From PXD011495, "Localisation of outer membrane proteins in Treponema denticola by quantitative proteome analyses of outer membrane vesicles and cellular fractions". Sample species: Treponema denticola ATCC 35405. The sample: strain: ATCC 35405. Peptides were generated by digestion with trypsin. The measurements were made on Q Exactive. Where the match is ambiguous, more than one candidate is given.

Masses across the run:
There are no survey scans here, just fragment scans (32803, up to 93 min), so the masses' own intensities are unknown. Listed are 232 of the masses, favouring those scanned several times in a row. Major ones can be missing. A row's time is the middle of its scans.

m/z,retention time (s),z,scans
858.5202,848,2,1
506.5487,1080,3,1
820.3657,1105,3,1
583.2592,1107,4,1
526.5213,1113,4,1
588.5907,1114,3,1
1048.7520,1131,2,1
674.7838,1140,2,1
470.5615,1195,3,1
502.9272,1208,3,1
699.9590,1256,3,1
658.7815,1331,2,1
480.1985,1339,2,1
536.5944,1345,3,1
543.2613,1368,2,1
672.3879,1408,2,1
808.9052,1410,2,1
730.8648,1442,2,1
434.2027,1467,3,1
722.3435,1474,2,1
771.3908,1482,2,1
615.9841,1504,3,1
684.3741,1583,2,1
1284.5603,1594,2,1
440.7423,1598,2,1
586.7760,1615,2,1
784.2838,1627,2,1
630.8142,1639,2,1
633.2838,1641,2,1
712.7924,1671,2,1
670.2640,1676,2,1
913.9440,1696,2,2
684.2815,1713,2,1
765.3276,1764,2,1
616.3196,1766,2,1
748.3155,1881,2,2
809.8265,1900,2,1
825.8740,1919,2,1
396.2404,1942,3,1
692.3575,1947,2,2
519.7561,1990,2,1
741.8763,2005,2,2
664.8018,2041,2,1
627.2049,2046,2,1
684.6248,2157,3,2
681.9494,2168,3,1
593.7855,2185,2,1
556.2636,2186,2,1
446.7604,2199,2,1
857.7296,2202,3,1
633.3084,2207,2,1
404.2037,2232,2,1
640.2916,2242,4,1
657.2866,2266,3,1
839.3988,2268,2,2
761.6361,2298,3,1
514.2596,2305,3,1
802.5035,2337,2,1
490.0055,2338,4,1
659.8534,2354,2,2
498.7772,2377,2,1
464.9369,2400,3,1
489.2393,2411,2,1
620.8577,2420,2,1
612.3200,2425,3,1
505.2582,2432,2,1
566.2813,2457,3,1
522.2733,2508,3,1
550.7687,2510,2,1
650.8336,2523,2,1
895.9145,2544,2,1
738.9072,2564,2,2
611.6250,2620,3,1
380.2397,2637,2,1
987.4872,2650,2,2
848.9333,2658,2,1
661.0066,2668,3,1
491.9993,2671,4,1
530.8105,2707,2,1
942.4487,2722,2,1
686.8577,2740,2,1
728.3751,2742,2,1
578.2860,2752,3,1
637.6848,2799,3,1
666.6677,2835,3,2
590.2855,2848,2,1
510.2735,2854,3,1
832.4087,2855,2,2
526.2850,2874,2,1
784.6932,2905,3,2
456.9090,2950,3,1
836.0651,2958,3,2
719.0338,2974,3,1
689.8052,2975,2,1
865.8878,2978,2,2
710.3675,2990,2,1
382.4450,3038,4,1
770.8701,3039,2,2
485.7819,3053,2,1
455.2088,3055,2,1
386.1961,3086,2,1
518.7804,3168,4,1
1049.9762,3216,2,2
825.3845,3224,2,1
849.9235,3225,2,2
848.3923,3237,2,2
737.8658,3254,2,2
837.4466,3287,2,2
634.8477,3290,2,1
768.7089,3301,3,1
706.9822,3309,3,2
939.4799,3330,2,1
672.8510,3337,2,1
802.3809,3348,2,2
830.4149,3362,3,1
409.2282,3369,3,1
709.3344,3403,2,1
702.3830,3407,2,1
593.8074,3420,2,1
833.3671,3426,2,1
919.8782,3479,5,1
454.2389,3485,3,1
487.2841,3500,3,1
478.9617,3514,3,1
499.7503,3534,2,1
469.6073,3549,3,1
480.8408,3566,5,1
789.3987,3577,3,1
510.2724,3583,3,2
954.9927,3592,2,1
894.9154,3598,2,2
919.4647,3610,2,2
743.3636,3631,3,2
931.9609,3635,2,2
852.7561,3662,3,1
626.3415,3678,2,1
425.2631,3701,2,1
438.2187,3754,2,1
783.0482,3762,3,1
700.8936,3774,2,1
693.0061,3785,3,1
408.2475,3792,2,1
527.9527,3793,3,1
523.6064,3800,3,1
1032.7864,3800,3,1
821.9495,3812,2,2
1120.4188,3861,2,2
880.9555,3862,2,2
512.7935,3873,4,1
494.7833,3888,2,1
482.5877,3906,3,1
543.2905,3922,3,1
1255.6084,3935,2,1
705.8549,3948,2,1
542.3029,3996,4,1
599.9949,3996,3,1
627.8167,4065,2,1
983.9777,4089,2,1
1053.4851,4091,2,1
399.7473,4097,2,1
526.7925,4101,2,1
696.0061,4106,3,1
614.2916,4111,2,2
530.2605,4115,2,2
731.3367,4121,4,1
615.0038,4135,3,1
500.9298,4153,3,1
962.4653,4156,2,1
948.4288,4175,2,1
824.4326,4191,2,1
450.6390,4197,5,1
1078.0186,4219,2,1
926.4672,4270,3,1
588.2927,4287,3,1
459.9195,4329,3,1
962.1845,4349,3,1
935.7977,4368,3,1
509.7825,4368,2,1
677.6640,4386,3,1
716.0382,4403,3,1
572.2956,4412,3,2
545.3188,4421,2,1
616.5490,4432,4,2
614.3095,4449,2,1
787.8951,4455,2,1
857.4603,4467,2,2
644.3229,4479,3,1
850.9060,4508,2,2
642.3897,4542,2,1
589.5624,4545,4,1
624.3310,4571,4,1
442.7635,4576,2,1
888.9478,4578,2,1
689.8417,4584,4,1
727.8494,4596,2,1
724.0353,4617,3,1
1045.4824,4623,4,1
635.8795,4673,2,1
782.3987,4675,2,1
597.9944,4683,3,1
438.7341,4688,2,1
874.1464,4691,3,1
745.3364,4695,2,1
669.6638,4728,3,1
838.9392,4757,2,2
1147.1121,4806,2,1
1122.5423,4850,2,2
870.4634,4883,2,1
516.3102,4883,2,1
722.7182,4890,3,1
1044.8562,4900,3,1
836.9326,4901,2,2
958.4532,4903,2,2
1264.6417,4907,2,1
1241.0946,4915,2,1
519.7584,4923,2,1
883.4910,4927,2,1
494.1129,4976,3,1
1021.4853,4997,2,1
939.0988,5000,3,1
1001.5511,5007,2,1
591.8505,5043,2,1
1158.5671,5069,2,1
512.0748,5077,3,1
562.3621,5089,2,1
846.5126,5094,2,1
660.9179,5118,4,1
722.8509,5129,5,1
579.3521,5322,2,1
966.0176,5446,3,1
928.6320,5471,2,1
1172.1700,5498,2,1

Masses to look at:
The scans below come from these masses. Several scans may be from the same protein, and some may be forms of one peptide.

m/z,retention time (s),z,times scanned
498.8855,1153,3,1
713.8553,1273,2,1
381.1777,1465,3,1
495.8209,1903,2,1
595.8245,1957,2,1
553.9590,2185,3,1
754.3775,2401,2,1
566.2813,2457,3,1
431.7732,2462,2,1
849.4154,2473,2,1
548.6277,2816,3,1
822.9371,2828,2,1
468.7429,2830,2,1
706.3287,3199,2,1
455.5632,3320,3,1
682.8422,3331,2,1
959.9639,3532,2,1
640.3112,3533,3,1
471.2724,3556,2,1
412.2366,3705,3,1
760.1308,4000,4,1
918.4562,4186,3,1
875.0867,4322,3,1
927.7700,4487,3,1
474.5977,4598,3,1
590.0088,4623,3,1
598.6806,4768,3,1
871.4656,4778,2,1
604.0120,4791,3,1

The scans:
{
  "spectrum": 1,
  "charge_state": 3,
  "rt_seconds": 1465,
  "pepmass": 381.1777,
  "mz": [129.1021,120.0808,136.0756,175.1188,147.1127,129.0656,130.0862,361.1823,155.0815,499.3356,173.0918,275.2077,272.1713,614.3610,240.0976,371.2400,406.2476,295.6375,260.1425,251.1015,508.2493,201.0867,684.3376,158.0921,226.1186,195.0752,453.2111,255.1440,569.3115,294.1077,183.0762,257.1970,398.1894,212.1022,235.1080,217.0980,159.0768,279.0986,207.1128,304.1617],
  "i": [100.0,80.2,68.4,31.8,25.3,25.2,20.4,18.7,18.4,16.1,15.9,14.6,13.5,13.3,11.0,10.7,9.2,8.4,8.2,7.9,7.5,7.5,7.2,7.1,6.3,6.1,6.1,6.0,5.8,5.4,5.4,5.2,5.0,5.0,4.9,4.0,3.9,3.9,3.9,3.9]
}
Peaks accounted for:
- y1+ +K, 147.11
- y2+ +K, 275.21
- y3+ +M, 406.25
- y4+ +Y, 569.31
- y5+ +D, 684.34
- y1-H2O+, 129.10
- y1-NH3+, 130.09
- y2-H2O+, 257.20
- y6-H2O++, 398.19
- b2-H2O+, 240.10
- immonium Y, 136.08
Assignment: EQAEDYMKK [99%]

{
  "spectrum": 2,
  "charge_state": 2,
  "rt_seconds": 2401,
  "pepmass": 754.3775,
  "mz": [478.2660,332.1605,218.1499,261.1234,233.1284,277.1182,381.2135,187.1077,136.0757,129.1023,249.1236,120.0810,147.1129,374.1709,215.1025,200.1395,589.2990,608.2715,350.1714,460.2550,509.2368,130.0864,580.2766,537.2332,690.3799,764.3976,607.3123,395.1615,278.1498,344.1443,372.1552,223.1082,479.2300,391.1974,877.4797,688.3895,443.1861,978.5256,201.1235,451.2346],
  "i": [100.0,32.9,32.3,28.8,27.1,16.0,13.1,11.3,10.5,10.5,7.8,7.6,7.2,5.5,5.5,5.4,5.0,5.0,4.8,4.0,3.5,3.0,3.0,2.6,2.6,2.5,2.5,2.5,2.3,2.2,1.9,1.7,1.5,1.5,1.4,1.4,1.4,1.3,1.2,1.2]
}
Peaks accounted for:
- y1+ +K, 147.11
- y6+, 764.40
- y7+ +L, 877.48
- y8+ +T, 978.53
- b2+ +DV, 215.10
- b3+ +E, 344.14
- y1-H2O+, 129.10
- y1-NH3+, 130.09
- a2+, 187.11
Assignment: DVEANTLTC[+57.0215]DKIK picked at isotope +1 [90%]

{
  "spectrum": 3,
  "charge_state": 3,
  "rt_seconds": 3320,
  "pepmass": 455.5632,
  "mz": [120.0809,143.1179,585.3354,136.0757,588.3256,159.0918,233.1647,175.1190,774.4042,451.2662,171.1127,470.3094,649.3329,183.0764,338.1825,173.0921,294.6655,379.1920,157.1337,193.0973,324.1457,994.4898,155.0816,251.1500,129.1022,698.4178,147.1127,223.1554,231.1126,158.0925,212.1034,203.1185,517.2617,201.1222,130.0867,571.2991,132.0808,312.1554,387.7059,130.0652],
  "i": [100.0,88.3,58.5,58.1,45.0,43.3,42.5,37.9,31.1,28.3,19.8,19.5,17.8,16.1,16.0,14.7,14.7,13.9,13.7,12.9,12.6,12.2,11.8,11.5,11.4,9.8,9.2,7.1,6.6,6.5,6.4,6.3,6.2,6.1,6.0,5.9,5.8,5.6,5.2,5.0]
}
Peaks accounted for:
- y1+ +R, 175.12
- y2+ +Y, 338.18
- y3+ +L, 451.27
- y4+ +H, 588.33
- y4++, 294.67
- y5+ +W, 774.40
- y5++, 387.71
- y7+ +GY, 994.49
- b2+ +AV, 171.11
- y1-NH3+, 158.09
- y4-NH3+, 571.30
- y5-NH3++, 379.19
- a2+, 143.12
- int(HL-CO), 223.16
- int(HL), 251.15
- int(WH), 324.15
- immonium Y, 136.08
- immonium W, 159.09
Assignment: AVEAGYWHLYR [99%]

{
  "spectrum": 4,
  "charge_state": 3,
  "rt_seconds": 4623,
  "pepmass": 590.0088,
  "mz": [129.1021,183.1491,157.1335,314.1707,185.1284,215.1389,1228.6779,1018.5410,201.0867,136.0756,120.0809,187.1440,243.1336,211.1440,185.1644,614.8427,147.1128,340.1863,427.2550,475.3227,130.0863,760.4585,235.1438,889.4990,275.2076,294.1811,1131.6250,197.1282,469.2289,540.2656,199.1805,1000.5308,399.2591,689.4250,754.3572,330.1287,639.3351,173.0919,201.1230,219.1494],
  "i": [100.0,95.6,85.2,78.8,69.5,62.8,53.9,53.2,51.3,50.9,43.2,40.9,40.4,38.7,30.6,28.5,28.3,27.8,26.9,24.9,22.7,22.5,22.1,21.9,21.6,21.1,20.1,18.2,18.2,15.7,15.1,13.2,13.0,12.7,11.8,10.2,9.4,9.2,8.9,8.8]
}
Peaks accounted for:
- y1+ +K, 147.11
- y2+ +K, 275.21
- y4+ +SL, 475.32
- y6+ +VD, 689.43
- y7+ +A, 760.46
- y8+ +E, 889.50
- y9+ +E, 1018.54
- y10+ +I, 1131.63
- y11+ +P, 1228.68
- y11++, 614.84
- b2+ +LA, 185.13
- b3+ +E, 314.17
- b4+ +I, 427.26
- y1-H2O+, 129.10
- y1-NH3+, 130.09
- y9-H2O+, 1000.53
- a2+, 157.13
- a4+, 399.26
- int(AE-CO), 173.09
- int(IP-CO), 183.15
- int(AE), 201.09
- int(SL), 201.12
- int(IP), 211.14
- int(EI-CO), 215.14
- int(EI), 243.13
- int(EEA), 330.13
- int(PIE), 340.19
- int(PIEE), 469.23
- int(PIEEA), 540.27
- int(PIEEAV), 639.34
Assignment: LAEIIPIEEAVDSLKK [99%]

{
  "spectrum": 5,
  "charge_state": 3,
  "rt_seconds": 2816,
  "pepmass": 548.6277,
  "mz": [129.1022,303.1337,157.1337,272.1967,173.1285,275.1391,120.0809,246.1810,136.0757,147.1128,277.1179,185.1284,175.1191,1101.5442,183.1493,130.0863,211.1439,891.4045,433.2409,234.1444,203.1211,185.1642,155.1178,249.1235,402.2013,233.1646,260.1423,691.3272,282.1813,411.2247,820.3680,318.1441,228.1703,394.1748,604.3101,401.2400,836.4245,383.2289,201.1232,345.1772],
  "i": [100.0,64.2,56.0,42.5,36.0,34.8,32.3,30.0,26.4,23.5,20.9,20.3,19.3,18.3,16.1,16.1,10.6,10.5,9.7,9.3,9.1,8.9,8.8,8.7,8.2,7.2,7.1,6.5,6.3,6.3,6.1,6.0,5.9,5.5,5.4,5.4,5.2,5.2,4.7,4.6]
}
Peaks accounted for:
- y1+ +K, 147.11
- y2+ +S, 234.14
- y4+ +AQ, 433.24
- y6+ +EE, 691.33
- y7+ +E, 820.37
- y8+ +A, 891.40
- y10+ +PL, 1101.54
- b2+ +AL, 185.13
- y1-H2O+, 129.10
- y1-NH3+, 130.09
- y3-NH3+, 345.18
- a2+, 157.13
- int(PLA), 282.18
- int(PLAE), 411.22
Assignment: ALVMKPLAEEEAQSK [99%]

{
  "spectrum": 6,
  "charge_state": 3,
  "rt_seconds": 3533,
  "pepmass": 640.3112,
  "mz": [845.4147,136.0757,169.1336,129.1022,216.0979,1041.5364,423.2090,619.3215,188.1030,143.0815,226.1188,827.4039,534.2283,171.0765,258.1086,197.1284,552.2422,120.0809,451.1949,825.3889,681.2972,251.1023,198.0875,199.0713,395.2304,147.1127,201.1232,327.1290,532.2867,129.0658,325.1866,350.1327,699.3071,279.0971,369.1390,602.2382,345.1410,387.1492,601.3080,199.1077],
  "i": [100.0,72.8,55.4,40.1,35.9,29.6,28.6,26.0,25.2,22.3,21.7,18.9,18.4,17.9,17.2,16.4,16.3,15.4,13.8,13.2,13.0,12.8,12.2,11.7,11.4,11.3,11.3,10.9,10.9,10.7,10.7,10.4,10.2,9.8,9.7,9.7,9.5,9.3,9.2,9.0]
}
Peaks accounted for:
- y1+ +K, 147.11
- y3+ +TF, 395.23
- y4+ +H, 532.29
- y5+ +S, 619.32
- y7+ +PE, 845.41
- y7++, 423.21
- y9+ +PV, 1041.54
- b2+ +NT, 216.10
- b3+ +E, 345.14
- b6+ +AAD, 602.24
- y1-H2O+, 129.10
- y5-H2O+, 601.31
- y7-H2O+, 827.40
- b2-H2O+, 198.09
- b2-NH3+, 199.07
- b3-H2O+, 327.13
- a2+, 188.10
- int(AA), 143.08
- int(PV-CO), 169.13
- int(PV), 197.13
- int(DY-CO), 251.10
- int(AAD), 258.11
- int(DY), 279.10
- int(ADY), 350.13
- int(EAAD), 387.15
- int(PESH), 451.19
- int(PESHT), 552.24
- int(PESHTF), 699.31
- immonium F, 120.08
- immonium Y, 136.08
Assignment: NTEAADYLPVPESHTFK [99%]

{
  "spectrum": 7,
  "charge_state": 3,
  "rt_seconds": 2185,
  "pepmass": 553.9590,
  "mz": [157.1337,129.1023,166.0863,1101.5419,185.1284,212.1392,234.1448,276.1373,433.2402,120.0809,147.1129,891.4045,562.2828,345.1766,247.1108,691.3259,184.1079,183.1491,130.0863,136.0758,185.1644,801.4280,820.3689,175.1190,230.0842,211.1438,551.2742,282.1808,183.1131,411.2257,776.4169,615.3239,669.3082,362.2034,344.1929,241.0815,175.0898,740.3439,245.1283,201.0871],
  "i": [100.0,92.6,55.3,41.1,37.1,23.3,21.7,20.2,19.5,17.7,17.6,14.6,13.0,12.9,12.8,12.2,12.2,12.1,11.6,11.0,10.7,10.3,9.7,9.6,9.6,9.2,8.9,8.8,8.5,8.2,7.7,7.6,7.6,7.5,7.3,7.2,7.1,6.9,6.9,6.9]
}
Against scan 5, this peptide measures about 15.99 Da heavier. Recurring here: that scan's b2+, y1+, y2+, y4+, y6+, y7+, y8+ and y10+.
Peaks accounted for:
- y1+ +K, 147.11
- y2+ +S, 234.14
- y3+ +Q, 362.20
- y4+ +A, 433.24
- y5+ +E, 562.28
- y6+ +E, 691.33
- y7+ +E, 820.37
- y8+ +A, 891.40
- y10+ +PL, 1101.54
- y10++, 551.27
- y11++ +K, 615.32
- b2+ +AL, 185.13
- y1-H2O+, 129.10
- y1-NH3+, 130.09
- y3-H2O+, 344.19
- y3-NH3+, 345.18
- a2+, 157.13
- int(PL-CO), 183.15
- int(AE), 201.09
- int(PL), 211.14
- int(VM[+15.9949]), 247.11
- int(M[+15.9949]K), 276.14
- int(PLA), 282.18
- int(PLAE), 411.23
- int(PLAEEE), 669.31
Assignment: ALVM[+15.9949]KPLAEEEAQSK [99%]

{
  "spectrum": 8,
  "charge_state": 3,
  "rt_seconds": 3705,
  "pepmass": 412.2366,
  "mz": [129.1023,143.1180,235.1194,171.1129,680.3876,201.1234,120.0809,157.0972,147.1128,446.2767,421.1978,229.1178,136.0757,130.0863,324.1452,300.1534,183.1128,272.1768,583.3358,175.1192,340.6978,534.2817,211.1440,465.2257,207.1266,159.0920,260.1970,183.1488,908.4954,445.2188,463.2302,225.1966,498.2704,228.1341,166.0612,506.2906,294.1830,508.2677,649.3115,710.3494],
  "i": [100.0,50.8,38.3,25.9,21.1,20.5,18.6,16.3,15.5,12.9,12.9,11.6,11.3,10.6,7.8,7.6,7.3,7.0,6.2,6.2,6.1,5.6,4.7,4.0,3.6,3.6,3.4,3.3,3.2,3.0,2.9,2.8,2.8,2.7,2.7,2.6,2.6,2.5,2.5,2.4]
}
Peaks accounted for:
- y1+ +K, 147.11
- y2+ +I, 260.20
- y3+ +W, 446.28
- y4+ +H, 583.34
- y5+ +P, 680.39
- y5++, 340.70
- y7+ +EV, 908.50
- b2+ +GV, 157.10
- b3+ +A, 228.13
- y1-NH3+, 130.09
- a2+, 129.10
- int(VA-CO), 143.12
- int(VA), 171.11
- int(VE-CO), 201.12
- int(VE), 229.12
- int(PH), 235.12
- int(AVE), 300.15
- int(HW), 324.15
- int(PHW), 421.20
- int(EVPH), 463.23
- int(PHWI), 534.28
- immonium W, 159.09
Assignment: GVAVEVPHWIK [99%]

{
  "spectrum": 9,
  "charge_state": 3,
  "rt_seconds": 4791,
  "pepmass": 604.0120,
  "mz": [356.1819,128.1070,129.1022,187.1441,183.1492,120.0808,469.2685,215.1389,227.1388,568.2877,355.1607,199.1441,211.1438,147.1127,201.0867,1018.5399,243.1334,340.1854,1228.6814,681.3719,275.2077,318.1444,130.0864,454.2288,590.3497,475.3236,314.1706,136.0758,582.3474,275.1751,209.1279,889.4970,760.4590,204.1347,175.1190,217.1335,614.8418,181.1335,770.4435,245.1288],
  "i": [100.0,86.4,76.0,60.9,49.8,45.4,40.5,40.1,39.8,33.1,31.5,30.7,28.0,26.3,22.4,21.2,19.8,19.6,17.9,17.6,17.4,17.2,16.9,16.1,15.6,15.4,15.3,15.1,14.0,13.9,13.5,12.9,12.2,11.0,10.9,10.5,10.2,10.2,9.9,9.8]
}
Compared with scan 4, the neutral mass is about 42.01 Da heavier. Shared peaks include that scan's y1+, y2+, y4+, y7+, y8+, y9+, y11+ and y11++. Moved by the same mass: scan 4's b2+ to 227.14, b3+ to 356.18, b4+ to 469.27.
Peaks accounted for:
- y1+ +K, 147.11
- y2+ +K, 275.21
- y4+ +SL, 475.32
- y5+ +D, 590.35
- y7+ +AV, 760.46
- y8+ +E, 889.50
- y9+ +E, 1018.54
- y11+ +PI, 1228.68
- y11++, 614.84
- b2+ +[+42.0106]-LA, 227.14
- b3+ +E, 356.18
- b4+ +I, 469.27
- b5+ +I, 582.35
- y1-H2O+, 129.10
- y1-NH3+, 130.09
- b2-H2O+, 209.13
- a1+, 128.11
- a2+, 199.14
- int(IP-CO), 183.15
- int(AE), 201.09
- int(IP), 211.14
- int(EI-CO), 215.14
- int(EI), 243.13
- int(AEI), 314.17
- int(PIE), 340.19
Assignment: [+42.0106]-LAEIIPIEEAVDSLKK [90%]

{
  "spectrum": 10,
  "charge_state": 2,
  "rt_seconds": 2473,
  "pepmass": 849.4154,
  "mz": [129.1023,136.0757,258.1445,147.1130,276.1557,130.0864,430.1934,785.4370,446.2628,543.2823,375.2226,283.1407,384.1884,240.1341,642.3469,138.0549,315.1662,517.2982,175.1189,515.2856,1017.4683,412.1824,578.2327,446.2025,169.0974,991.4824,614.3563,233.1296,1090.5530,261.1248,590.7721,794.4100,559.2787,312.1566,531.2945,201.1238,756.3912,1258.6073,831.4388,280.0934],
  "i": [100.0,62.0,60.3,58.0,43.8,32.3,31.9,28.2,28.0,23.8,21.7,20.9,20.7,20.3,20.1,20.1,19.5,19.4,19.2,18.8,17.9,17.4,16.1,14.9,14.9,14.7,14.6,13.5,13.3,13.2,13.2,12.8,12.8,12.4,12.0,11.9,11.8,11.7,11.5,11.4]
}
Peaks accounted for:
- y1+ +K, 147.11
- y2+ +E, 276.16
- y3+ +V, 375.22
- y4+ +A, 446.26
- y5+ +A, 517.30
- y7+ +NY, 794.41
- b3+ +KGE, 315.17
- b4+ +D, 430.19
- b5+ +I, 543.28
- b6+ +V, 642.35
- b7+ +N, 756.39
- b9+ +M[+15.9949]N, 1017.47
- b10++ +Y, 590.77
- y1-H2O+, 129.10
- y1-NH3+, 130.09
- y2-H2O+, 258.14
- y9-CH4SO+, 991.48
- y10-CH4SO+, 1090.55
- b2-NH3+, 169.10
- b4-H2O+, 412.18
- b12-CH4SO+, 1258.61
- a5+, 515.29
- a6+, 614.36
- immonium Y, 136.08
Assignment: KGEDIVNM[+15.9949]NYAAVEK picked at isotope +1 [99%]

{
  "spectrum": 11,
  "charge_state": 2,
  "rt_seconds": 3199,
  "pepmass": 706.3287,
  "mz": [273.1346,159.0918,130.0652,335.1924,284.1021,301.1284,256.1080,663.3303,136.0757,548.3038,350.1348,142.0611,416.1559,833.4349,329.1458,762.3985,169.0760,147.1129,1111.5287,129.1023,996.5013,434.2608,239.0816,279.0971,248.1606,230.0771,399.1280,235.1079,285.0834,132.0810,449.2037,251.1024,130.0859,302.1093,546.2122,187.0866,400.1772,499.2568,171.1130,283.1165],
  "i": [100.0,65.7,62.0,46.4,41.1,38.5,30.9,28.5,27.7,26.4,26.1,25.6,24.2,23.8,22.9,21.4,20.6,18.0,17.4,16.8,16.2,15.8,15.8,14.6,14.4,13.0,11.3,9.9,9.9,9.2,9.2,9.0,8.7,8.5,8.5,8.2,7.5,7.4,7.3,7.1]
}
Peaks accounted for:
- y1+ +K, 147.11
- y2+ +T, 248.16
- y3+ +S, 335.19
- y4+ +V, 434.26
- y5+ +N, 548.30
- y6+ +D, 663.33
- y7+ +V, 762.40
- y8+ +A, 833.43
- y9+ +Y, 996.50
- y10+ +D, 1111.53
- b2+ +NW, 301.13
- b3+ +D, 416.16
- y1-H2O+, 129.10
- y1-NH3+, 130.09
- b2-H2O+, 283.12
- b2-NH3+, 284.10
- b3-NH3+, 399.13
- a2+, 273.13
- int(AV), 171.11
- int(DN), 230.08
- int(YA), 235.11
- int(DY-CO), 251.10
- int(DY), 279.10
- int(VDN), 329.15
- int(DYA), 350.13
- int(DYAV), 449.20
- immonium Y, 136.08
- immonium W, 159.09
Assignment: NWDYAVDNVSTK [99%]

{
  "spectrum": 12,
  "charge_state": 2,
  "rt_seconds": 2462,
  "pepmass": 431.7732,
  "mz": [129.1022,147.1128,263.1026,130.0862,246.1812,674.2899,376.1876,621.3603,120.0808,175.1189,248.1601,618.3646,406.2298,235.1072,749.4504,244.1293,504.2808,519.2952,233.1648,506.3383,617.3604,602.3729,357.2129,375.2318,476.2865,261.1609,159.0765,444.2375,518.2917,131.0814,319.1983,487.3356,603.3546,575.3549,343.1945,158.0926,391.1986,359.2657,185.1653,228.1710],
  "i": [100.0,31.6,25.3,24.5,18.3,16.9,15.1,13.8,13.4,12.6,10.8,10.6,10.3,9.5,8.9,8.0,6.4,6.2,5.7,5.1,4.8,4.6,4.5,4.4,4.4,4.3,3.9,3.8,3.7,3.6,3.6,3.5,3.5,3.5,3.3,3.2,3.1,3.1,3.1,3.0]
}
Peaks accounted for:
- y1+ +K, 147.11
- y2+ +V, 246.18
- y3+ +I, 359.27
- y4+ +F, 506.34
- y5+ +D, 621.36
- y6+ +K, 749.45
- y6++, 375.23
- b3+ +LKD, 357.21
- b4+ +F, 504.28
- b5+ +I, 617.36
- y1-H2O+, 129.10
- y1-NH3+, 130.09
- y2-H2O+, 228.17
- y5-H2O+, 603.35
- b4-NH3++, 244.13
- a4+, 476.29
- int(DFI), 376.19
- int(KDF), 391.20
- immonium F, 120.08
Assignment: LKDFIVK [99%]

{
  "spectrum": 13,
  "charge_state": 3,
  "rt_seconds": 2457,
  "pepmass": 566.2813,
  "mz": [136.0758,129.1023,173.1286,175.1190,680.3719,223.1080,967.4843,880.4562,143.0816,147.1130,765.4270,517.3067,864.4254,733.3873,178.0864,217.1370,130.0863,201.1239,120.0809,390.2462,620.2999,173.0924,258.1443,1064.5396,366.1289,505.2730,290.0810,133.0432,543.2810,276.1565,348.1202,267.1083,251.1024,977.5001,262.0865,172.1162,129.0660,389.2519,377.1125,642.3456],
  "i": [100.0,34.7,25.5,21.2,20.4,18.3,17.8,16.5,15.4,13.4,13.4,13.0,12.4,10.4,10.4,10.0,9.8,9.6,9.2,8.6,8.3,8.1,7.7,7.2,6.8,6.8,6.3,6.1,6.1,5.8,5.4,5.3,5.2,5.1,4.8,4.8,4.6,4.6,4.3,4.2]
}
Peaks accounted for:
- y1+ +K, 147.11
- y2+ +E, 276.16
- y5+ +AAV, 517.31
- y6+ +Y, 680.37
- b5+, 543.28
- b6+ +V, 642.35
- y1-H2O+, 129.10
- y1-NH3+, 130.09
- y2-H2O+, 258.14
- immonium Y, 136.08
Assignment: KGEDIVNM[+15.9949]NYAAVEK [90%]

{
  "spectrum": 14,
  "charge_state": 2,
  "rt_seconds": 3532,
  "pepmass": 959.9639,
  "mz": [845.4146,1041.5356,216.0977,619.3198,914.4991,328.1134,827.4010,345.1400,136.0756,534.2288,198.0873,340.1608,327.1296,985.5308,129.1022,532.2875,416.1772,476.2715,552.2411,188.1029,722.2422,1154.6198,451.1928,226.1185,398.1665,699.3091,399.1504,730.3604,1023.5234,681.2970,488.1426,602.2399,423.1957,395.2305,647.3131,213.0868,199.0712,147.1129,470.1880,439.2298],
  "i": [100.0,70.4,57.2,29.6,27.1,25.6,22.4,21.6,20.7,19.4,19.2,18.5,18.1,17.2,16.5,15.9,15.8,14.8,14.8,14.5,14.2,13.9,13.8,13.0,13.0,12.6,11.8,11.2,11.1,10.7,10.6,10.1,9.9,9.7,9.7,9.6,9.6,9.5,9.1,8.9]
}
The same neutral mass as scan 6, at another charge and at about the same time. Shared peaks include that scan's b3+, b6+, y1+, y3+, y4+, y5+, y7+ and y9+.
Peaks accounted for:
- y1+ +K, 147.11
- y3+ +TF, 395.23
- y4+ +H, 532.29
- y5+ +S, 619.32
- y7+ +PE, 845.41
- y9+ +PV, 1041.54
- y10+ +L, 1154.62
- b2+ +NT, 216.10
- b3+ +E, 345.14
- b4+ +A, 416.18
- b6+ +AD, 602.24
- y1-H2O+, 129.10
- y7-H2O+, 827.40
- y9-H2O+, 1023.52
- b2-H2O+, 198.09
- b2-NH3+, 199.07
- b3-H2O+, 327.13
- b3-NH3+, 328.11
- b4-H2O+, 398.17
- b4-NH3+, 399.15
- b5-NH3+, 470.19
- a2+, 188.10
- int(PESH), 451.19
- int(PESHT), 552.24
- int(PVPESH), 647.31
- int(PESHTF), 699.31
- immonium Y, 136.08
Assignment: NTEAADYLPVPESHTFK [99%]

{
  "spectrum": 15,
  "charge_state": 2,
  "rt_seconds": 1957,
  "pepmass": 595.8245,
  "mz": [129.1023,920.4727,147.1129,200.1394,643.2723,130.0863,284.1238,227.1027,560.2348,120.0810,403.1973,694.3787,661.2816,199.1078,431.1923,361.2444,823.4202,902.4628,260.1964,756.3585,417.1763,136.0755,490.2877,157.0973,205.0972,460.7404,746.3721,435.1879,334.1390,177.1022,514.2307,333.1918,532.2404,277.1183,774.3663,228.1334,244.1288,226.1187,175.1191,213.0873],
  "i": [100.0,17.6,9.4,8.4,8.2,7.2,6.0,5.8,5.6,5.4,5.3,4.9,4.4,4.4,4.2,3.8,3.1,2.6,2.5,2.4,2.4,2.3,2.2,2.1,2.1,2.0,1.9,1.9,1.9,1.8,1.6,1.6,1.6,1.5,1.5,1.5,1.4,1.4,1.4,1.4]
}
Peaks accounted for:
- y1+ +K, 147.11
- y2+ +I, 260.20
- y3+ +T, 361.24
- y4+ +E, 490.29
- y6+ +GF, 694.38
- y7+ +E, 823.42
- y8+ +P, 920.47
- y8++, 460.74
- y1-H2O+, 129.10
- y1-NH3+, 130.09
- y8-H2O+, 902.46
- int(PEG), 284.12
- int(EGF), 334.14
- int(PEGF), 431.19
- int(GFET), 435.19
- int(PEGFE), 560.23
- int(PEGFET), 661.28
- immonium F, 120.08
Assignment: AAKPEGFETIK [99%]

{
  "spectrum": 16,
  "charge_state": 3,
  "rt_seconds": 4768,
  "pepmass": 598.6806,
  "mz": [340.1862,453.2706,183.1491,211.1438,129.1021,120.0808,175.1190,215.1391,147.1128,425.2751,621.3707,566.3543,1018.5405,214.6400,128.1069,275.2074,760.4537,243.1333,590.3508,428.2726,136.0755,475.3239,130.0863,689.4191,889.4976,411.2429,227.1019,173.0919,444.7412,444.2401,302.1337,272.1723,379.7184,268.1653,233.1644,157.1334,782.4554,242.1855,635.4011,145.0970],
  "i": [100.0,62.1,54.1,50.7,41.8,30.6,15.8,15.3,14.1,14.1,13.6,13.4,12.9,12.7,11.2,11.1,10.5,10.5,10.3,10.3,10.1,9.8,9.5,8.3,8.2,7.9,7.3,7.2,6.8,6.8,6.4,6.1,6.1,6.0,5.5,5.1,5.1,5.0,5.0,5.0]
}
Compared with scan 4, the neutral mass is about 26.02 Da heavier. The peaks in common include scan 4's y1+, y2+, y4+, y6+, y7+, y8+ and y9+. Moved by the same mass: that scan's b2+ to 211.14, b3+ to 340.19, b4+ to 453.27.
Peaks accounted for:
- y1+ +K, 147.11
- y2+ +K, 275.21
- y4+ +SL, 475.32
- y5+ +D, 590.35
- y6+ +V, 689.42
- y7+ +A, 760.45
- y8+ +E, 889.50
- y9+ +E, 1018.54
- b2+ +[+26.0157]-LA, 211.14
- b3+ +E, 340.19
- b4+ +I, 453.27
- b5+ +I, 566.35
- y1-H2O+, 129.10
- y1-NH3+, 130.09
- a2+, 183.15
- a4+, 425.28
- int(EI-CO), 215.14
- int(LK), 242.19
- int(EI), 243.13
- int(VDS), 302.13
Assignment: [+26.0157]-LAEIIPIEEAVDSLKK [90%]

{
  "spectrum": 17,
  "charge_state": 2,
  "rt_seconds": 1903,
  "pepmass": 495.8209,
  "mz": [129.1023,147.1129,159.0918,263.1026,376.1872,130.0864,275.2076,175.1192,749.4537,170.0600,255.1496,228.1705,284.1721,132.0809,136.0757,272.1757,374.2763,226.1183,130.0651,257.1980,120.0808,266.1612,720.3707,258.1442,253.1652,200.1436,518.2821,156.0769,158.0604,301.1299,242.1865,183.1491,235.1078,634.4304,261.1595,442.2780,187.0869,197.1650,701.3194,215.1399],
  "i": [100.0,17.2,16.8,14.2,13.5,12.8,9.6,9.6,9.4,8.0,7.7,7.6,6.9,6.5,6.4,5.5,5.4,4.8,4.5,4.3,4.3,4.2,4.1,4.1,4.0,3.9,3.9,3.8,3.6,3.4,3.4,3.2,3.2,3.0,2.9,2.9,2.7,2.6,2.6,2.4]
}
Relative to scan 12, this peptide measures about 128.10 Da heavier. Recurring here: scan 12's y1+. Shifted by that mass: scan 12's y2+ to 374.28 (y3+ here), y4+ to 634.43 (y5+ here), y5+ to 749.45 (y6+ here).
Peaks accounted for:
- y1+ +K, 147.11
- y2+ +K, 275.21
- y3+ +V, 374.28
- y5+ +FI, 634.43
- y6+ +D, 749.45
- b2+ +LK, 242.19
- y1-H2O+, 129.10
- y1-NH3+, 130.09
- y2-H2O+, 257.20
- immonium F, 120.08
Assignment: LKDFIVKK [99%]

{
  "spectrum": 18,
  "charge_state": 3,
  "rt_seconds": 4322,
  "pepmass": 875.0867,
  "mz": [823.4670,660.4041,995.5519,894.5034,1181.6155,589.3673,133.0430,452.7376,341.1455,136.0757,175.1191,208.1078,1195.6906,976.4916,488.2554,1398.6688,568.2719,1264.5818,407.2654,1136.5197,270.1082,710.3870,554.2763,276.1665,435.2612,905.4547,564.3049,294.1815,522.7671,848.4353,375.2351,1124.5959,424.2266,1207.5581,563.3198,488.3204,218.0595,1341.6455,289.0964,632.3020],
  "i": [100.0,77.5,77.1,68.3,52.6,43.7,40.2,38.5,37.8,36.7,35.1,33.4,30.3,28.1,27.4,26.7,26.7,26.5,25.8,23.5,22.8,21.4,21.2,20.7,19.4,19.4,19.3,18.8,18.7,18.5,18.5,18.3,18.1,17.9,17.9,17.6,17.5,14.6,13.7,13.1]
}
Peaks accounted for:
- y1+ +R, 175.12
- y2+ +T, 276.17
- y3+ +V, 375.24
- y4+ +L, 488.32
- y5+ +T, 589.37
- y6+ +A, 660.40
- y7+ +Y, 823.47
- y8+ +A, 894.50
- y9+ +T, 995.55
- y10+ +E, 1124.60
- y11+ +G, 1181.62
- y12+ +C[+57.0215], 1341.65
- y13+ +G, 1398.67
- b2-H2O+, 208.11
- b4-NH3+, 435.26
- b5-H2O+, 563.32
- b5-NH3+, 564.30
- b6-H2O+, 710.39
- b7-NH3+, 848.44
- b7-H2O++, 424.23
- b8-NH3+, 905.45
- b8-H2O++, 452.74
- b9-NH3+, 976.49
- b9-H2O++, 488.26
- b10-NH3+, 1136.52
- b10-H2O++, 568.27
- b11-NH3+, 1207.56
- b12-NH3+, 1264.58
- b12-H2O++, 632.30
- int(GC[+57.0215]), 218.06
- int(GAC[+57.0215]), 289.10
- immonium C(cam), 133.04
- immonium Y, 136.08
Assignment: QPLLEFHGAC[+57.0215]AGC[+57.0215]GETAYATLVTR picked at isotope +1 [99%]

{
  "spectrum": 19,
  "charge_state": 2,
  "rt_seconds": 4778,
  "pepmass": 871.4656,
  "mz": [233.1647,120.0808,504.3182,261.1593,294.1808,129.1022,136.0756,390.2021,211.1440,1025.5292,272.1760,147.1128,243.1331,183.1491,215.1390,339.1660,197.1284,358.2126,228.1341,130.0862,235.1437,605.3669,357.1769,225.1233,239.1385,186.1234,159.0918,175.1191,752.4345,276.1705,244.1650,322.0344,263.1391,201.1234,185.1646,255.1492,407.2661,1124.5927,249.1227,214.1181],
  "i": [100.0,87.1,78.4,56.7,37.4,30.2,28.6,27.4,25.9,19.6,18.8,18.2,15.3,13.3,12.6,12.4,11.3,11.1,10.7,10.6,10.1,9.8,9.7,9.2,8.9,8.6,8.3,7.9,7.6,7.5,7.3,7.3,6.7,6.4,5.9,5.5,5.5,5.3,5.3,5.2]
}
Peaks accounted for:
- y1+ +K, 147.11
- y2+ +F, 294.18
- y3+ +L, 407.27
- y4+ +P, 504.32
- y5+ +T, 605.37
- y6+ +F, 752.43
- y9+ +GTD, 1025.53
- y10+ +V, 1124.59
- b2+ +FI, 261.16
- b3+ +E, 390.20
- y1-H2O+, 129.10
- y1-NH3+, 130.09
- y2-H2O+, 276.17
- a2+, 233.16
- int(PL-CO), 183.15
- int(NV-CO), 186.12
- int(PL), 211.14
- int(NV), 214.12
- int(IE-CO), 215.14
- int(IE-H2O), 225.12
- int(LN), 228.13
- int(IE), 243.13
- int(FT), 249.12
- int(ELN-H2O), 339.17
- int(ELN), 357.18
- int(PLF), 358.21
- immonium F, 120.08
Assignment: FIELNVGTDFTPLFK picked at isotope +1 [99%]

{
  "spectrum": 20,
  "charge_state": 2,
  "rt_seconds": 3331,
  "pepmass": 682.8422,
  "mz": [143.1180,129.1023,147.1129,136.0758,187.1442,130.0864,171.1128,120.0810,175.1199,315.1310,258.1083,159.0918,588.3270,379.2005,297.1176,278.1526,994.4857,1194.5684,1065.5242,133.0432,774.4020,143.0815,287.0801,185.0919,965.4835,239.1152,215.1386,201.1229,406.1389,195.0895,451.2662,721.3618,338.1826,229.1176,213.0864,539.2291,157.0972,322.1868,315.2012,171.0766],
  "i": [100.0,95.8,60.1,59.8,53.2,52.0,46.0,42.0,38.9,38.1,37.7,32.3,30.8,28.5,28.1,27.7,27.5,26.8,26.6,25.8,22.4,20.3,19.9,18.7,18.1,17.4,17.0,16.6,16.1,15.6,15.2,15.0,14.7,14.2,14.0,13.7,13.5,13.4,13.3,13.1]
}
The same neutral mass as scan 3, at another charge and at about the same time. Recurring here: scan 3's b2+, y1+, y2+, y3+, y4+, y5+ and y7+.
Peaks accounted for:
- y1+ +R, 175.12
- y2+ +Y, 338.18
- y3+ +L, 451.27
- y4+ +H, 588.33
- y5+ +W, 774.40
- y7+ +GY, 994.49
- y8+ +A, 1065.52
- y9+ +E, 1194.57
- b2+ +AV, 171.11
- a2+, 143.12
- int(EAG), 258.11
- immonium Y, 136.08
- immonium W, 159.09
Assignment: AVEAGYWHLYR [99%]

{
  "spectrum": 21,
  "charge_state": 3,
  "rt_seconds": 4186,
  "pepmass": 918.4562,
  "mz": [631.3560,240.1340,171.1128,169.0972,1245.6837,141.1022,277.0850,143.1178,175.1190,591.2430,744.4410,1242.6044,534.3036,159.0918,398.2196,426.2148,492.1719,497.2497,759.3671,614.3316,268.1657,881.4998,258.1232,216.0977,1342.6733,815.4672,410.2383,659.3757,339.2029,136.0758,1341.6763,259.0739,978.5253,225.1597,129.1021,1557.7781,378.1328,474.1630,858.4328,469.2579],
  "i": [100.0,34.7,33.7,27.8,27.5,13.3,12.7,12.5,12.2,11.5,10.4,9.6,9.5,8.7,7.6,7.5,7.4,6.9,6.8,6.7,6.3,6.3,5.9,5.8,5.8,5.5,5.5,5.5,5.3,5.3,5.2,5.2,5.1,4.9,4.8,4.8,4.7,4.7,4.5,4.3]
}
Peaks accounted for:
- y1+ +R, 175.12
- y4+ +PYV, 534.30
- y5+ +P, 631.36
- y6+ +L, 744.44
- y7+ +H, 881.50
- y10+ +C[+57.0215]NS, 1242.60
- y11+ +V, 1341.68
- b2+ +VA, 171.11
- y5-NH3+, 614.33
- a2+, 143.12
- int(PA-CO), 141.10
- int(PA), 169.10
- int(SQ), 216.10
- int(PAA), 240.13
- int(AW), 258.12
- int(AVP), 268.17
- int(AVPA), 339.20
- int(PAAW), 426.21
- int(PAAWA), 497.25
- immonium Y, 136.08
- immonium W, 159.09
- y11+ isotope, 1342.67
Assignment: VAVPAAWANAEDSQVC[+57.0215]NSHLPPYVR picked at isotope +2 [85%]

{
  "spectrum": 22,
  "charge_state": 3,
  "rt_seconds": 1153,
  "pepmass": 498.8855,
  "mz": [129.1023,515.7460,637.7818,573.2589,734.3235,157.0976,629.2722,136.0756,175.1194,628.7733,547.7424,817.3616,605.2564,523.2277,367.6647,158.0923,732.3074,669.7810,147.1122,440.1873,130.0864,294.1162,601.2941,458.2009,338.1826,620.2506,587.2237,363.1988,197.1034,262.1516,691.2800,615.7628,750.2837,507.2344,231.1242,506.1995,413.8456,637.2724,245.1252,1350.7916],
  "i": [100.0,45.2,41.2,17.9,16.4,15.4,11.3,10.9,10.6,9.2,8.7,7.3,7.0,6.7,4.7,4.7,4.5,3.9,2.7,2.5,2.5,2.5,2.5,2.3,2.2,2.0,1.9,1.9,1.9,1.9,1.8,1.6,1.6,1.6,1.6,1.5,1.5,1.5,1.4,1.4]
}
Peaks accounted for:
- y1+ +R, 175.12
- y2+ +S, 262.15
- y3+ +T, 363.20
- y4+ +C[+57.0215], 523.23
- y5+ +N, 637.27
- y6+ +P, 734.32
- y6++, 367.66
- y9++ +GRM[+15.9949], 547.74
- y10++ +D, 605.26
- y11++ +E, 669.78
- b2+ +GV, 157.10
- y1-NH3+, 158.09
- y2-NH3+, 245.13
- y4-NH3+, 506.20
- y5-NH3+, 620.25
- y7-CH4SO+, 817.36
- y9-CH4SO++, 515.75
- y10-CH4SO++, 573.26
- y11-CH4SO++, 637.78
- a2+, 129.10
- int(EDGR), 458.20
Assignment: GVEDGRM[+15.9949]PNC[+57.0215]TSR [99%]

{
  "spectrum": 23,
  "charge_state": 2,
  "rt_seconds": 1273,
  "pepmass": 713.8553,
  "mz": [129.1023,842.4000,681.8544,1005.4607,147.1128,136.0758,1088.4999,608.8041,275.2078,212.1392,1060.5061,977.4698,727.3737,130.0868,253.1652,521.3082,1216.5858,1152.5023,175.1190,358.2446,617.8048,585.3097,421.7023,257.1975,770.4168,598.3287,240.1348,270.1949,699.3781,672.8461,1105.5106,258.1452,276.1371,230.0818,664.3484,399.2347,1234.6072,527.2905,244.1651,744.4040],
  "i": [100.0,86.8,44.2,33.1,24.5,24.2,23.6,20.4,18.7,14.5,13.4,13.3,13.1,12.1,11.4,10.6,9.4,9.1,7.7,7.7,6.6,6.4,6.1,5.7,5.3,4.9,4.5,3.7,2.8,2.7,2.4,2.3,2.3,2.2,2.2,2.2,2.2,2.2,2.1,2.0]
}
Peaks accounted for:
- y1+ +K, 147.11
- y2+ +K, 275.21
- y4+ +YM[+15.9949], 585.31
- b2+ +LR, 270.19
- b3+ +E, 399.23
- b4+ +Q, 527.29
- b5+ +A, 598.33
- b6+ +E, 727.37
- b7+ +D, 842.40
- b7++, 421.70
- b8+ +Y, 1005.46
- b9+ +M[+15.9949], 1152.50
- y1-H2O+, 129.10
- y1-NH3+, 130.09
- y2-H2O+, 257.20
- y3-CH4SO+, 358.24
- y4-CH4SO+, 521.31
- b2-NH3+, 253.17
- b9-CH4SO+, 1088.50
- a6+, 699.38
- a8+, 977.47
- prec-CH4SO++, 681.85
- int(M[+15.9949]K), 276.14
- immonium Y, 136.08
Assignment: LREQAEDYM[+15.9949]KK [99%]

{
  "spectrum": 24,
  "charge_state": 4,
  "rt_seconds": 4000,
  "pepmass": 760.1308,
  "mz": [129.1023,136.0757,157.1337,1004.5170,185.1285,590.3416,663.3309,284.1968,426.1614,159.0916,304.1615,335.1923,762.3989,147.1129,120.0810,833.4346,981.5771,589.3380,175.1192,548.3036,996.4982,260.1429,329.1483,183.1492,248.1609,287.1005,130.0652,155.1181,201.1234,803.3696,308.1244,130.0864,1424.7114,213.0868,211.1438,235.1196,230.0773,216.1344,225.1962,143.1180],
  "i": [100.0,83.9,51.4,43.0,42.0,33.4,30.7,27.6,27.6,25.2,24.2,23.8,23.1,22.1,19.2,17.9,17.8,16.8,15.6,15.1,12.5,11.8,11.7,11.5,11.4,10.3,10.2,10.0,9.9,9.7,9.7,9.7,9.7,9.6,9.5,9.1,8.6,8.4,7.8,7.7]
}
Peaks accounted for:
- y1+ +K, 147.11
- y2+ +T, 248.16
- y3+ +S, 335.19
- y5+ +NV, 548.30
- y6+ +D, 663.33
- y7+ +V, 762.40
- y8+ +A, 833.43
- y9+ +Y, 996.50
- b2+ +AL, 185.13
- b3+ +V, 284.20
- y1-H2O+, 129.10
- y1-NH3+, 130.09
- a2+, 157.13
- int(PL-CO), 183.15
- int(PL), 211.14
- int(SK), 216.13
- int(DN), 230.08
- int(MK), 260.14
- int(EAQ), 329.15
- immonium Y, 136.08
Assignment: ALVMKPLAEEEAQSKNWDYAVDNVSTK picked at isotope +1 [90%]

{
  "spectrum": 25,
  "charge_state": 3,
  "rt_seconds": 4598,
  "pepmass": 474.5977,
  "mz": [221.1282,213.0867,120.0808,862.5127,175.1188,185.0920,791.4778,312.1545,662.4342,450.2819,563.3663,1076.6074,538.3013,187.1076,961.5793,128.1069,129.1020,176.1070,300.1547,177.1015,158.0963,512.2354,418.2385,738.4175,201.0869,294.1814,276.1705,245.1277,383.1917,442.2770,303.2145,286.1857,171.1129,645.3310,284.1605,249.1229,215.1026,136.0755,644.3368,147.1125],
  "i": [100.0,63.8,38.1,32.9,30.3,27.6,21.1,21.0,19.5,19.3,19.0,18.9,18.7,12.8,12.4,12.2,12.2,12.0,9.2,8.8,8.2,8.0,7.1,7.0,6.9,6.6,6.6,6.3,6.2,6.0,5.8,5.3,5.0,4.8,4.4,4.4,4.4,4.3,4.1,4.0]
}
Peaks accounted for:
- y1+ +R, 175.12
- y2+ +K, 303.21
- y3+ +F, 450.28
- y4+ +L, 563.37
- y5+ +V, 662.43
- y6+ +E, 791.48
- y7+ +A, 862.51
- y8+ +V, 961.58
- y9+ +D, 1076.61
- b2+ +TF, 249.12
- y2-NH3+, 286.19
- a2+, 221.13
- int(VA), 171.11
- int(PD-CO), 185.09
- int(DV-CO), 187.11
- int(AE), 201.09
- int(PD), 213.09
- int(DV), 215.10
- int(FP), 245.13
- int(FK), 276.17
- int(VAE), 300.15
- int(PDV), 312.15
- int(PDVA), 383.19
- int(PDVAE), 512.24
- immonium F, 120.08
Assignment: TFPDVAEVLFKR [99%]

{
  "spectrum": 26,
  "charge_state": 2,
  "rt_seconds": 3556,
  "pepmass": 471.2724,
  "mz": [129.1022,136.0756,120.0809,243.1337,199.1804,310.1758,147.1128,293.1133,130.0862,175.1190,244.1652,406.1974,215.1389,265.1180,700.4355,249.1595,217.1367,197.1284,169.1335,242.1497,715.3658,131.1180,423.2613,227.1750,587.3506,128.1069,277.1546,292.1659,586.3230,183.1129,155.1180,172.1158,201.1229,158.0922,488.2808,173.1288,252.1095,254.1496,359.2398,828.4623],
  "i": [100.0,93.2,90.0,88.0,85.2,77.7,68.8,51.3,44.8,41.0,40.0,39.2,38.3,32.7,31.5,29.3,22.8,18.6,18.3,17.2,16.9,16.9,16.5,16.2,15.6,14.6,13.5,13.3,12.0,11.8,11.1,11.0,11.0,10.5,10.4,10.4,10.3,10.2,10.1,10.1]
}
Peaks accounted for:
- y1+ +K, 147.11
- y2+ +Y, 310.18
- y3+ +I, 423.26
- y4+ +Y, 586.32
- y5+ +E, 715.37
- b2+ +LL, 227.18
- y1-H2O+, 129.10
- y1-NH3+, 130.09
- y2-H2O+, 292.17
- a2+, 199.18
- int(LEY), 406.20
- immonium Y, 136.08
Assignment: LLEYIYK [99%]

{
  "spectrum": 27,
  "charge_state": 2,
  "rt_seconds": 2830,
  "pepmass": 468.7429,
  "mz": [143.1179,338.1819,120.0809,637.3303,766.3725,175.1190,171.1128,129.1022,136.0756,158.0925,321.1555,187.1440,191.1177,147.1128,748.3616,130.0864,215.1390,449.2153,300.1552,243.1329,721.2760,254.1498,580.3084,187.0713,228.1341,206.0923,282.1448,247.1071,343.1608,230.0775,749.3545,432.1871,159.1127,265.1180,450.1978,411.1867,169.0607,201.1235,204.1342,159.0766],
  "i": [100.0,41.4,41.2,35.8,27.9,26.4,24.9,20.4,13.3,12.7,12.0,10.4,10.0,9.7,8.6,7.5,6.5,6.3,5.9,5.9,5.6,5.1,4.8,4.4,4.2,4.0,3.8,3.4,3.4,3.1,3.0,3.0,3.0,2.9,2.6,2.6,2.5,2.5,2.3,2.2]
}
Peaks accounted for:
- y1+ +R, 175.12
- y2+ +Y, 338.18
- y4+ +LE, 580.31
- y5+ +G, 637.33
- y6+ +E, 766.37
- b2+ +GL, 171.11
- b3+ +E, 300.16
- y1-NH3+, 158.09
- y2-NH3+, 321.16
- y3-H2O+, 449.22
- y3-NH3+, 450.20
- y6-H2O+, 748.36
- b3-H2O+, 282.14
- a2+, 143.12
- int(EG-CO), 159.08
- int(EG-H2O), 169.06
- int(EG), 187.07
- int(LE-CO), 215.14
- int(LE), 243.13
- immonium Y, 136.08
Assignment: GLEGLEYR [99%]

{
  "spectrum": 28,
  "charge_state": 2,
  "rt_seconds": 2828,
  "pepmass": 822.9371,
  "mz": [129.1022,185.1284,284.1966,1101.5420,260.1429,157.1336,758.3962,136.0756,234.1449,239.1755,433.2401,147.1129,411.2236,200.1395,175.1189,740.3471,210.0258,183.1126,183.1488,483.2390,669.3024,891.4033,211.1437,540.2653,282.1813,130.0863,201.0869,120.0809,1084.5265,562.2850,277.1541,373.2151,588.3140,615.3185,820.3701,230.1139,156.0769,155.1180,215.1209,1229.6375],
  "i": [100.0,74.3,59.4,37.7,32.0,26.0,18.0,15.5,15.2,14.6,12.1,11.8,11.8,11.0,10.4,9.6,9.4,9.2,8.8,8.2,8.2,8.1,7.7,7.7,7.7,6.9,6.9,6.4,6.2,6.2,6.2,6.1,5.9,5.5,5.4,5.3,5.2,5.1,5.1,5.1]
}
Peaks accounted for:
- y1+ +K, 147.11
- y2+ +S, 234.14
- y4+ +AQ, 433.24
- y5+ +E, 562.29
- y7+ +EE, 820.37
- y8+ +A, 891.40
- y10+ +PL, 1101.54
- y11+ +K, 1229.64
- y11++, 615.32
- b2+ +AL, 185.13
- b3+ +V, 284.20
- y1-H2O+, 129.10
- y1-NH3+, 130.09
- a2+, 157.13
- int(PL-CO), 183.15
- int(AE), 201.09
- int(PL), 211.14
- int(MK), 260.14
- int(PLA), 282.18
- int(PLAE), 411.22
- int(PLAEE), 540.27
Assignment: ALVMKPLAEEEAQSK picked at isotope +1 [99%]

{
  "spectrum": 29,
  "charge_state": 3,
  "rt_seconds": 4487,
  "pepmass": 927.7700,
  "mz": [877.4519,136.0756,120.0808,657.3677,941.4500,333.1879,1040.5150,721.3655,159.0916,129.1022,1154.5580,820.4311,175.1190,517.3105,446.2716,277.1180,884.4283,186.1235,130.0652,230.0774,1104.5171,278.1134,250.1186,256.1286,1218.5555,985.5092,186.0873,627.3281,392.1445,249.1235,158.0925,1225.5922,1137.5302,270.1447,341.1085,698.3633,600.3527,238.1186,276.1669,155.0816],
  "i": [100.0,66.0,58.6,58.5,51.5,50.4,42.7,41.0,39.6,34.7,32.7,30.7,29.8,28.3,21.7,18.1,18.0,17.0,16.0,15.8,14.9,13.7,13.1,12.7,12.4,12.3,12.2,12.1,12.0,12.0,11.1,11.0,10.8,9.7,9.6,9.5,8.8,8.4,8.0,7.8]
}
Peaks accounted for:
- y1+ +R, 175.12
- y2+ +T, 276.17
- y3+ +G, 333.19
- y4+ +L, 446.27
- y5+ +A, 517.31
- y7+ +GM[+15.9949], 721.37
- y8+ +Y, 884.43
- y9+ +G, 941.45
- y10+ +Y, 1104.52
- y11+ +N, 1218.56
- b2+ +GK, 186.12
- b6+, 627.33
- b7+ +A, 698.36
- b10+ +SSL, 985.51
- y1-NH3+, 158.09
- y7-CH4SO+, 657.37
- y8-CH4SO+, 820.43
- y9-CH4SO+, 877.45
- y10-CH4SO+, 1040.52
- y11-CH4SO+, 1154.56
- y12-CH4SO+, 1225.59
- int(GP), 155.08
- int(NA), 186.09
- int(DN), 230.08
- int(GPT-H2O), 238.12
- int(FE-CO), 249.12
- int(NY-CO), 250.12
- int(GPT), 256.13
- int(FE), 277.12
- int(NY), 278.11
- int(FED), 392.14
- immonium F, 120.08
- immonium Y, 136.08
- immonium W, 159.09
Assignment: GKGPTWASSLFEDNANYGYGM[+15.9949]ALGTR picked at isotope +2 [98%]

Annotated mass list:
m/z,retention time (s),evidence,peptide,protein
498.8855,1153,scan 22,GVEDGRM[+15.9949]PNC[+57.0215]TSR,Pyruvate-ferredoxin oxidoreductase (Q73KL9)
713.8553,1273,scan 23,LREQAEDYM[+15.9949]KK,Pyruvate-ferredoxin oxidoreductase (Q73KL9)
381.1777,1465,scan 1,EQAEDYMKK,Pyruvate-ferredoxin oxidoreductase (Q73KL9)
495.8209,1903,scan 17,LKDFIVKK,Pyruvate-ferredoxin oxidoreductase (Q73KL9)
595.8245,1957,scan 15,AAKPEGFETIK,Pyruvate-ferredoxin oxidoreductase (Q73KL9)
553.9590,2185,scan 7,ALVM[+15.9949]KPLAEEEAQSK,Pyruvate-ferredoxin oxidoreductase (Q73KL9)
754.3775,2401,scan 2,DVEANTLTC[+57.0215]DKIK picked at isotope +1,Pyruvate-ferredoxin oxidoreductase (Q73KL9)
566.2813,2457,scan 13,KGEDIVNM[+15.9949]NYAAVEK,Pyruvate-ferredoxin oxidoreductase (Q73KL9)
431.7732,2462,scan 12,LKDFIVK,Pyruvate-ferredoxin oxidoreductase (Q73KL9)
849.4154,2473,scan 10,KGEDIVNM[+15.9949]NYAAVEK picked at isotope +1,Pyruvate-ferredoxin oxidoreductase (Q73KL9)
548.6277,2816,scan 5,ALVMKPLAEEEAQSK,Pyruvate-ferredoxin oxidoreductase (Q73KL9)
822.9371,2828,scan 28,ALVMKPLAEEEAQSK picked at isotope +1,Pyruvate-ferredoxin oxidoreductase (Q73KL9)
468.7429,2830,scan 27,GLEGLEYR,Pyruvate-ferredoxin oxidoreductase (Q73KL9)
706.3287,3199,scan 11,NWDYAVDNVSTK,Pyruvate-ferredoxin oxidoreductase (Q73KL9)
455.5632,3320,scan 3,AVEAGYWHLYR,Pyruvate-ferredoxin oxidoreductase (Q73KL9)
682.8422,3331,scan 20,AVEAGYWHLYR,Pyruvate-ferredoxin oxidoreductase (Q73KL9)
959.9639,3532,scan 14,NTEAADYLPVPESHTFK,Pyruvate-ferredoxin oxidoreductase (Q73KL9)
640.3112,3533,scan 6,NTEAADYLPVPESHTFK,Pyruvate-ferredoxin oxidoreductase (Q73KL9)
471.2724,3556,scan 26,LLEYIYK,Pyruvate-ferredoxin oxidoreductase (Q73KL9)
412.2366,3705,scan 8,GVAVEVPHWIK,Pyruvate-ferredoxin oxidoreductase (Q73KL9)
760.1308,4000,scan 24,ALVMKPLAEEEAQSKNWDYAVDNVSTK picked at isotope +1,Pyruvate-ferredoxin oxidoreductase (Q73KL9)
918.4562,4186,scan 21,VAVPAAWANAEDSQVC[+57.0215]NSHLPPYVR picked at isotope +2,Pyruvate-ferredoxin oxidoreductase (Q73KL9)
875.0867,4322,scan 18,QPLLEFHGAC[+57.0215]AGC[+57.0215]GETAYATLVTR picked at isotope +1,Pyruvate-ferredoxin oxidoreductase (Q73KL9)
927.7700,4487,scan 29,GKGPTWASSLFEDNANYGYGM[+15.9949]ALGTR picked at isotope +2,Pyruvate-ferredoxin oxidoreductase (Q73KL9)
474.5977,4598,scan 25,TFPDVAEVLFKR,Pyruvate-ferredoxin oxidoreductase (Q73KL9)
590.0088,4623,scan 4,LAEIIPIEEAVDSLKK,Pyruvate-ferredoxin oxidoreductase (Q73KL9)
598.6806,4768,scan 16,[+26.0157]-LAEIIPIEEAVDSLKK,Pyruvate-ferredoxin oxidoreductase (Q73KL9)
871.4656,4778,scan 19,FIELNVGTDFTPLFK picked at isotope +1,Pyruvate-ferredoxin oxidoreductase (Q73KL9)
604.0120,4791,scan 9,[+42.0106]-LAEIIPIEEAVDSLKK,Pyruvate-ferredoxin oxidoreductase (Q73KL9)

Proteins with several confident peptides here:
- Scans 1, 2, 3, 4, 5, 6, 7, 8, 9, 10, 11, 12, 13, 14, 15, 16, 17, 18, 19, 20, 21, 22, 23, 24, 25, 26, 27, 28 and 29: 22 peptides of Pyruvate-ferredoxin oxidoreductase (TDE_2198, Q73KL9). These scans cover residues 568-583, 592-606, 614-638, 659-671, 676-686, 715-725, 730-737, 761-787, 803-826, 859-884, 886-911, 919-931, 947-963, 974-988, 1123-1133 and 1173-1184 of its 1201 residues.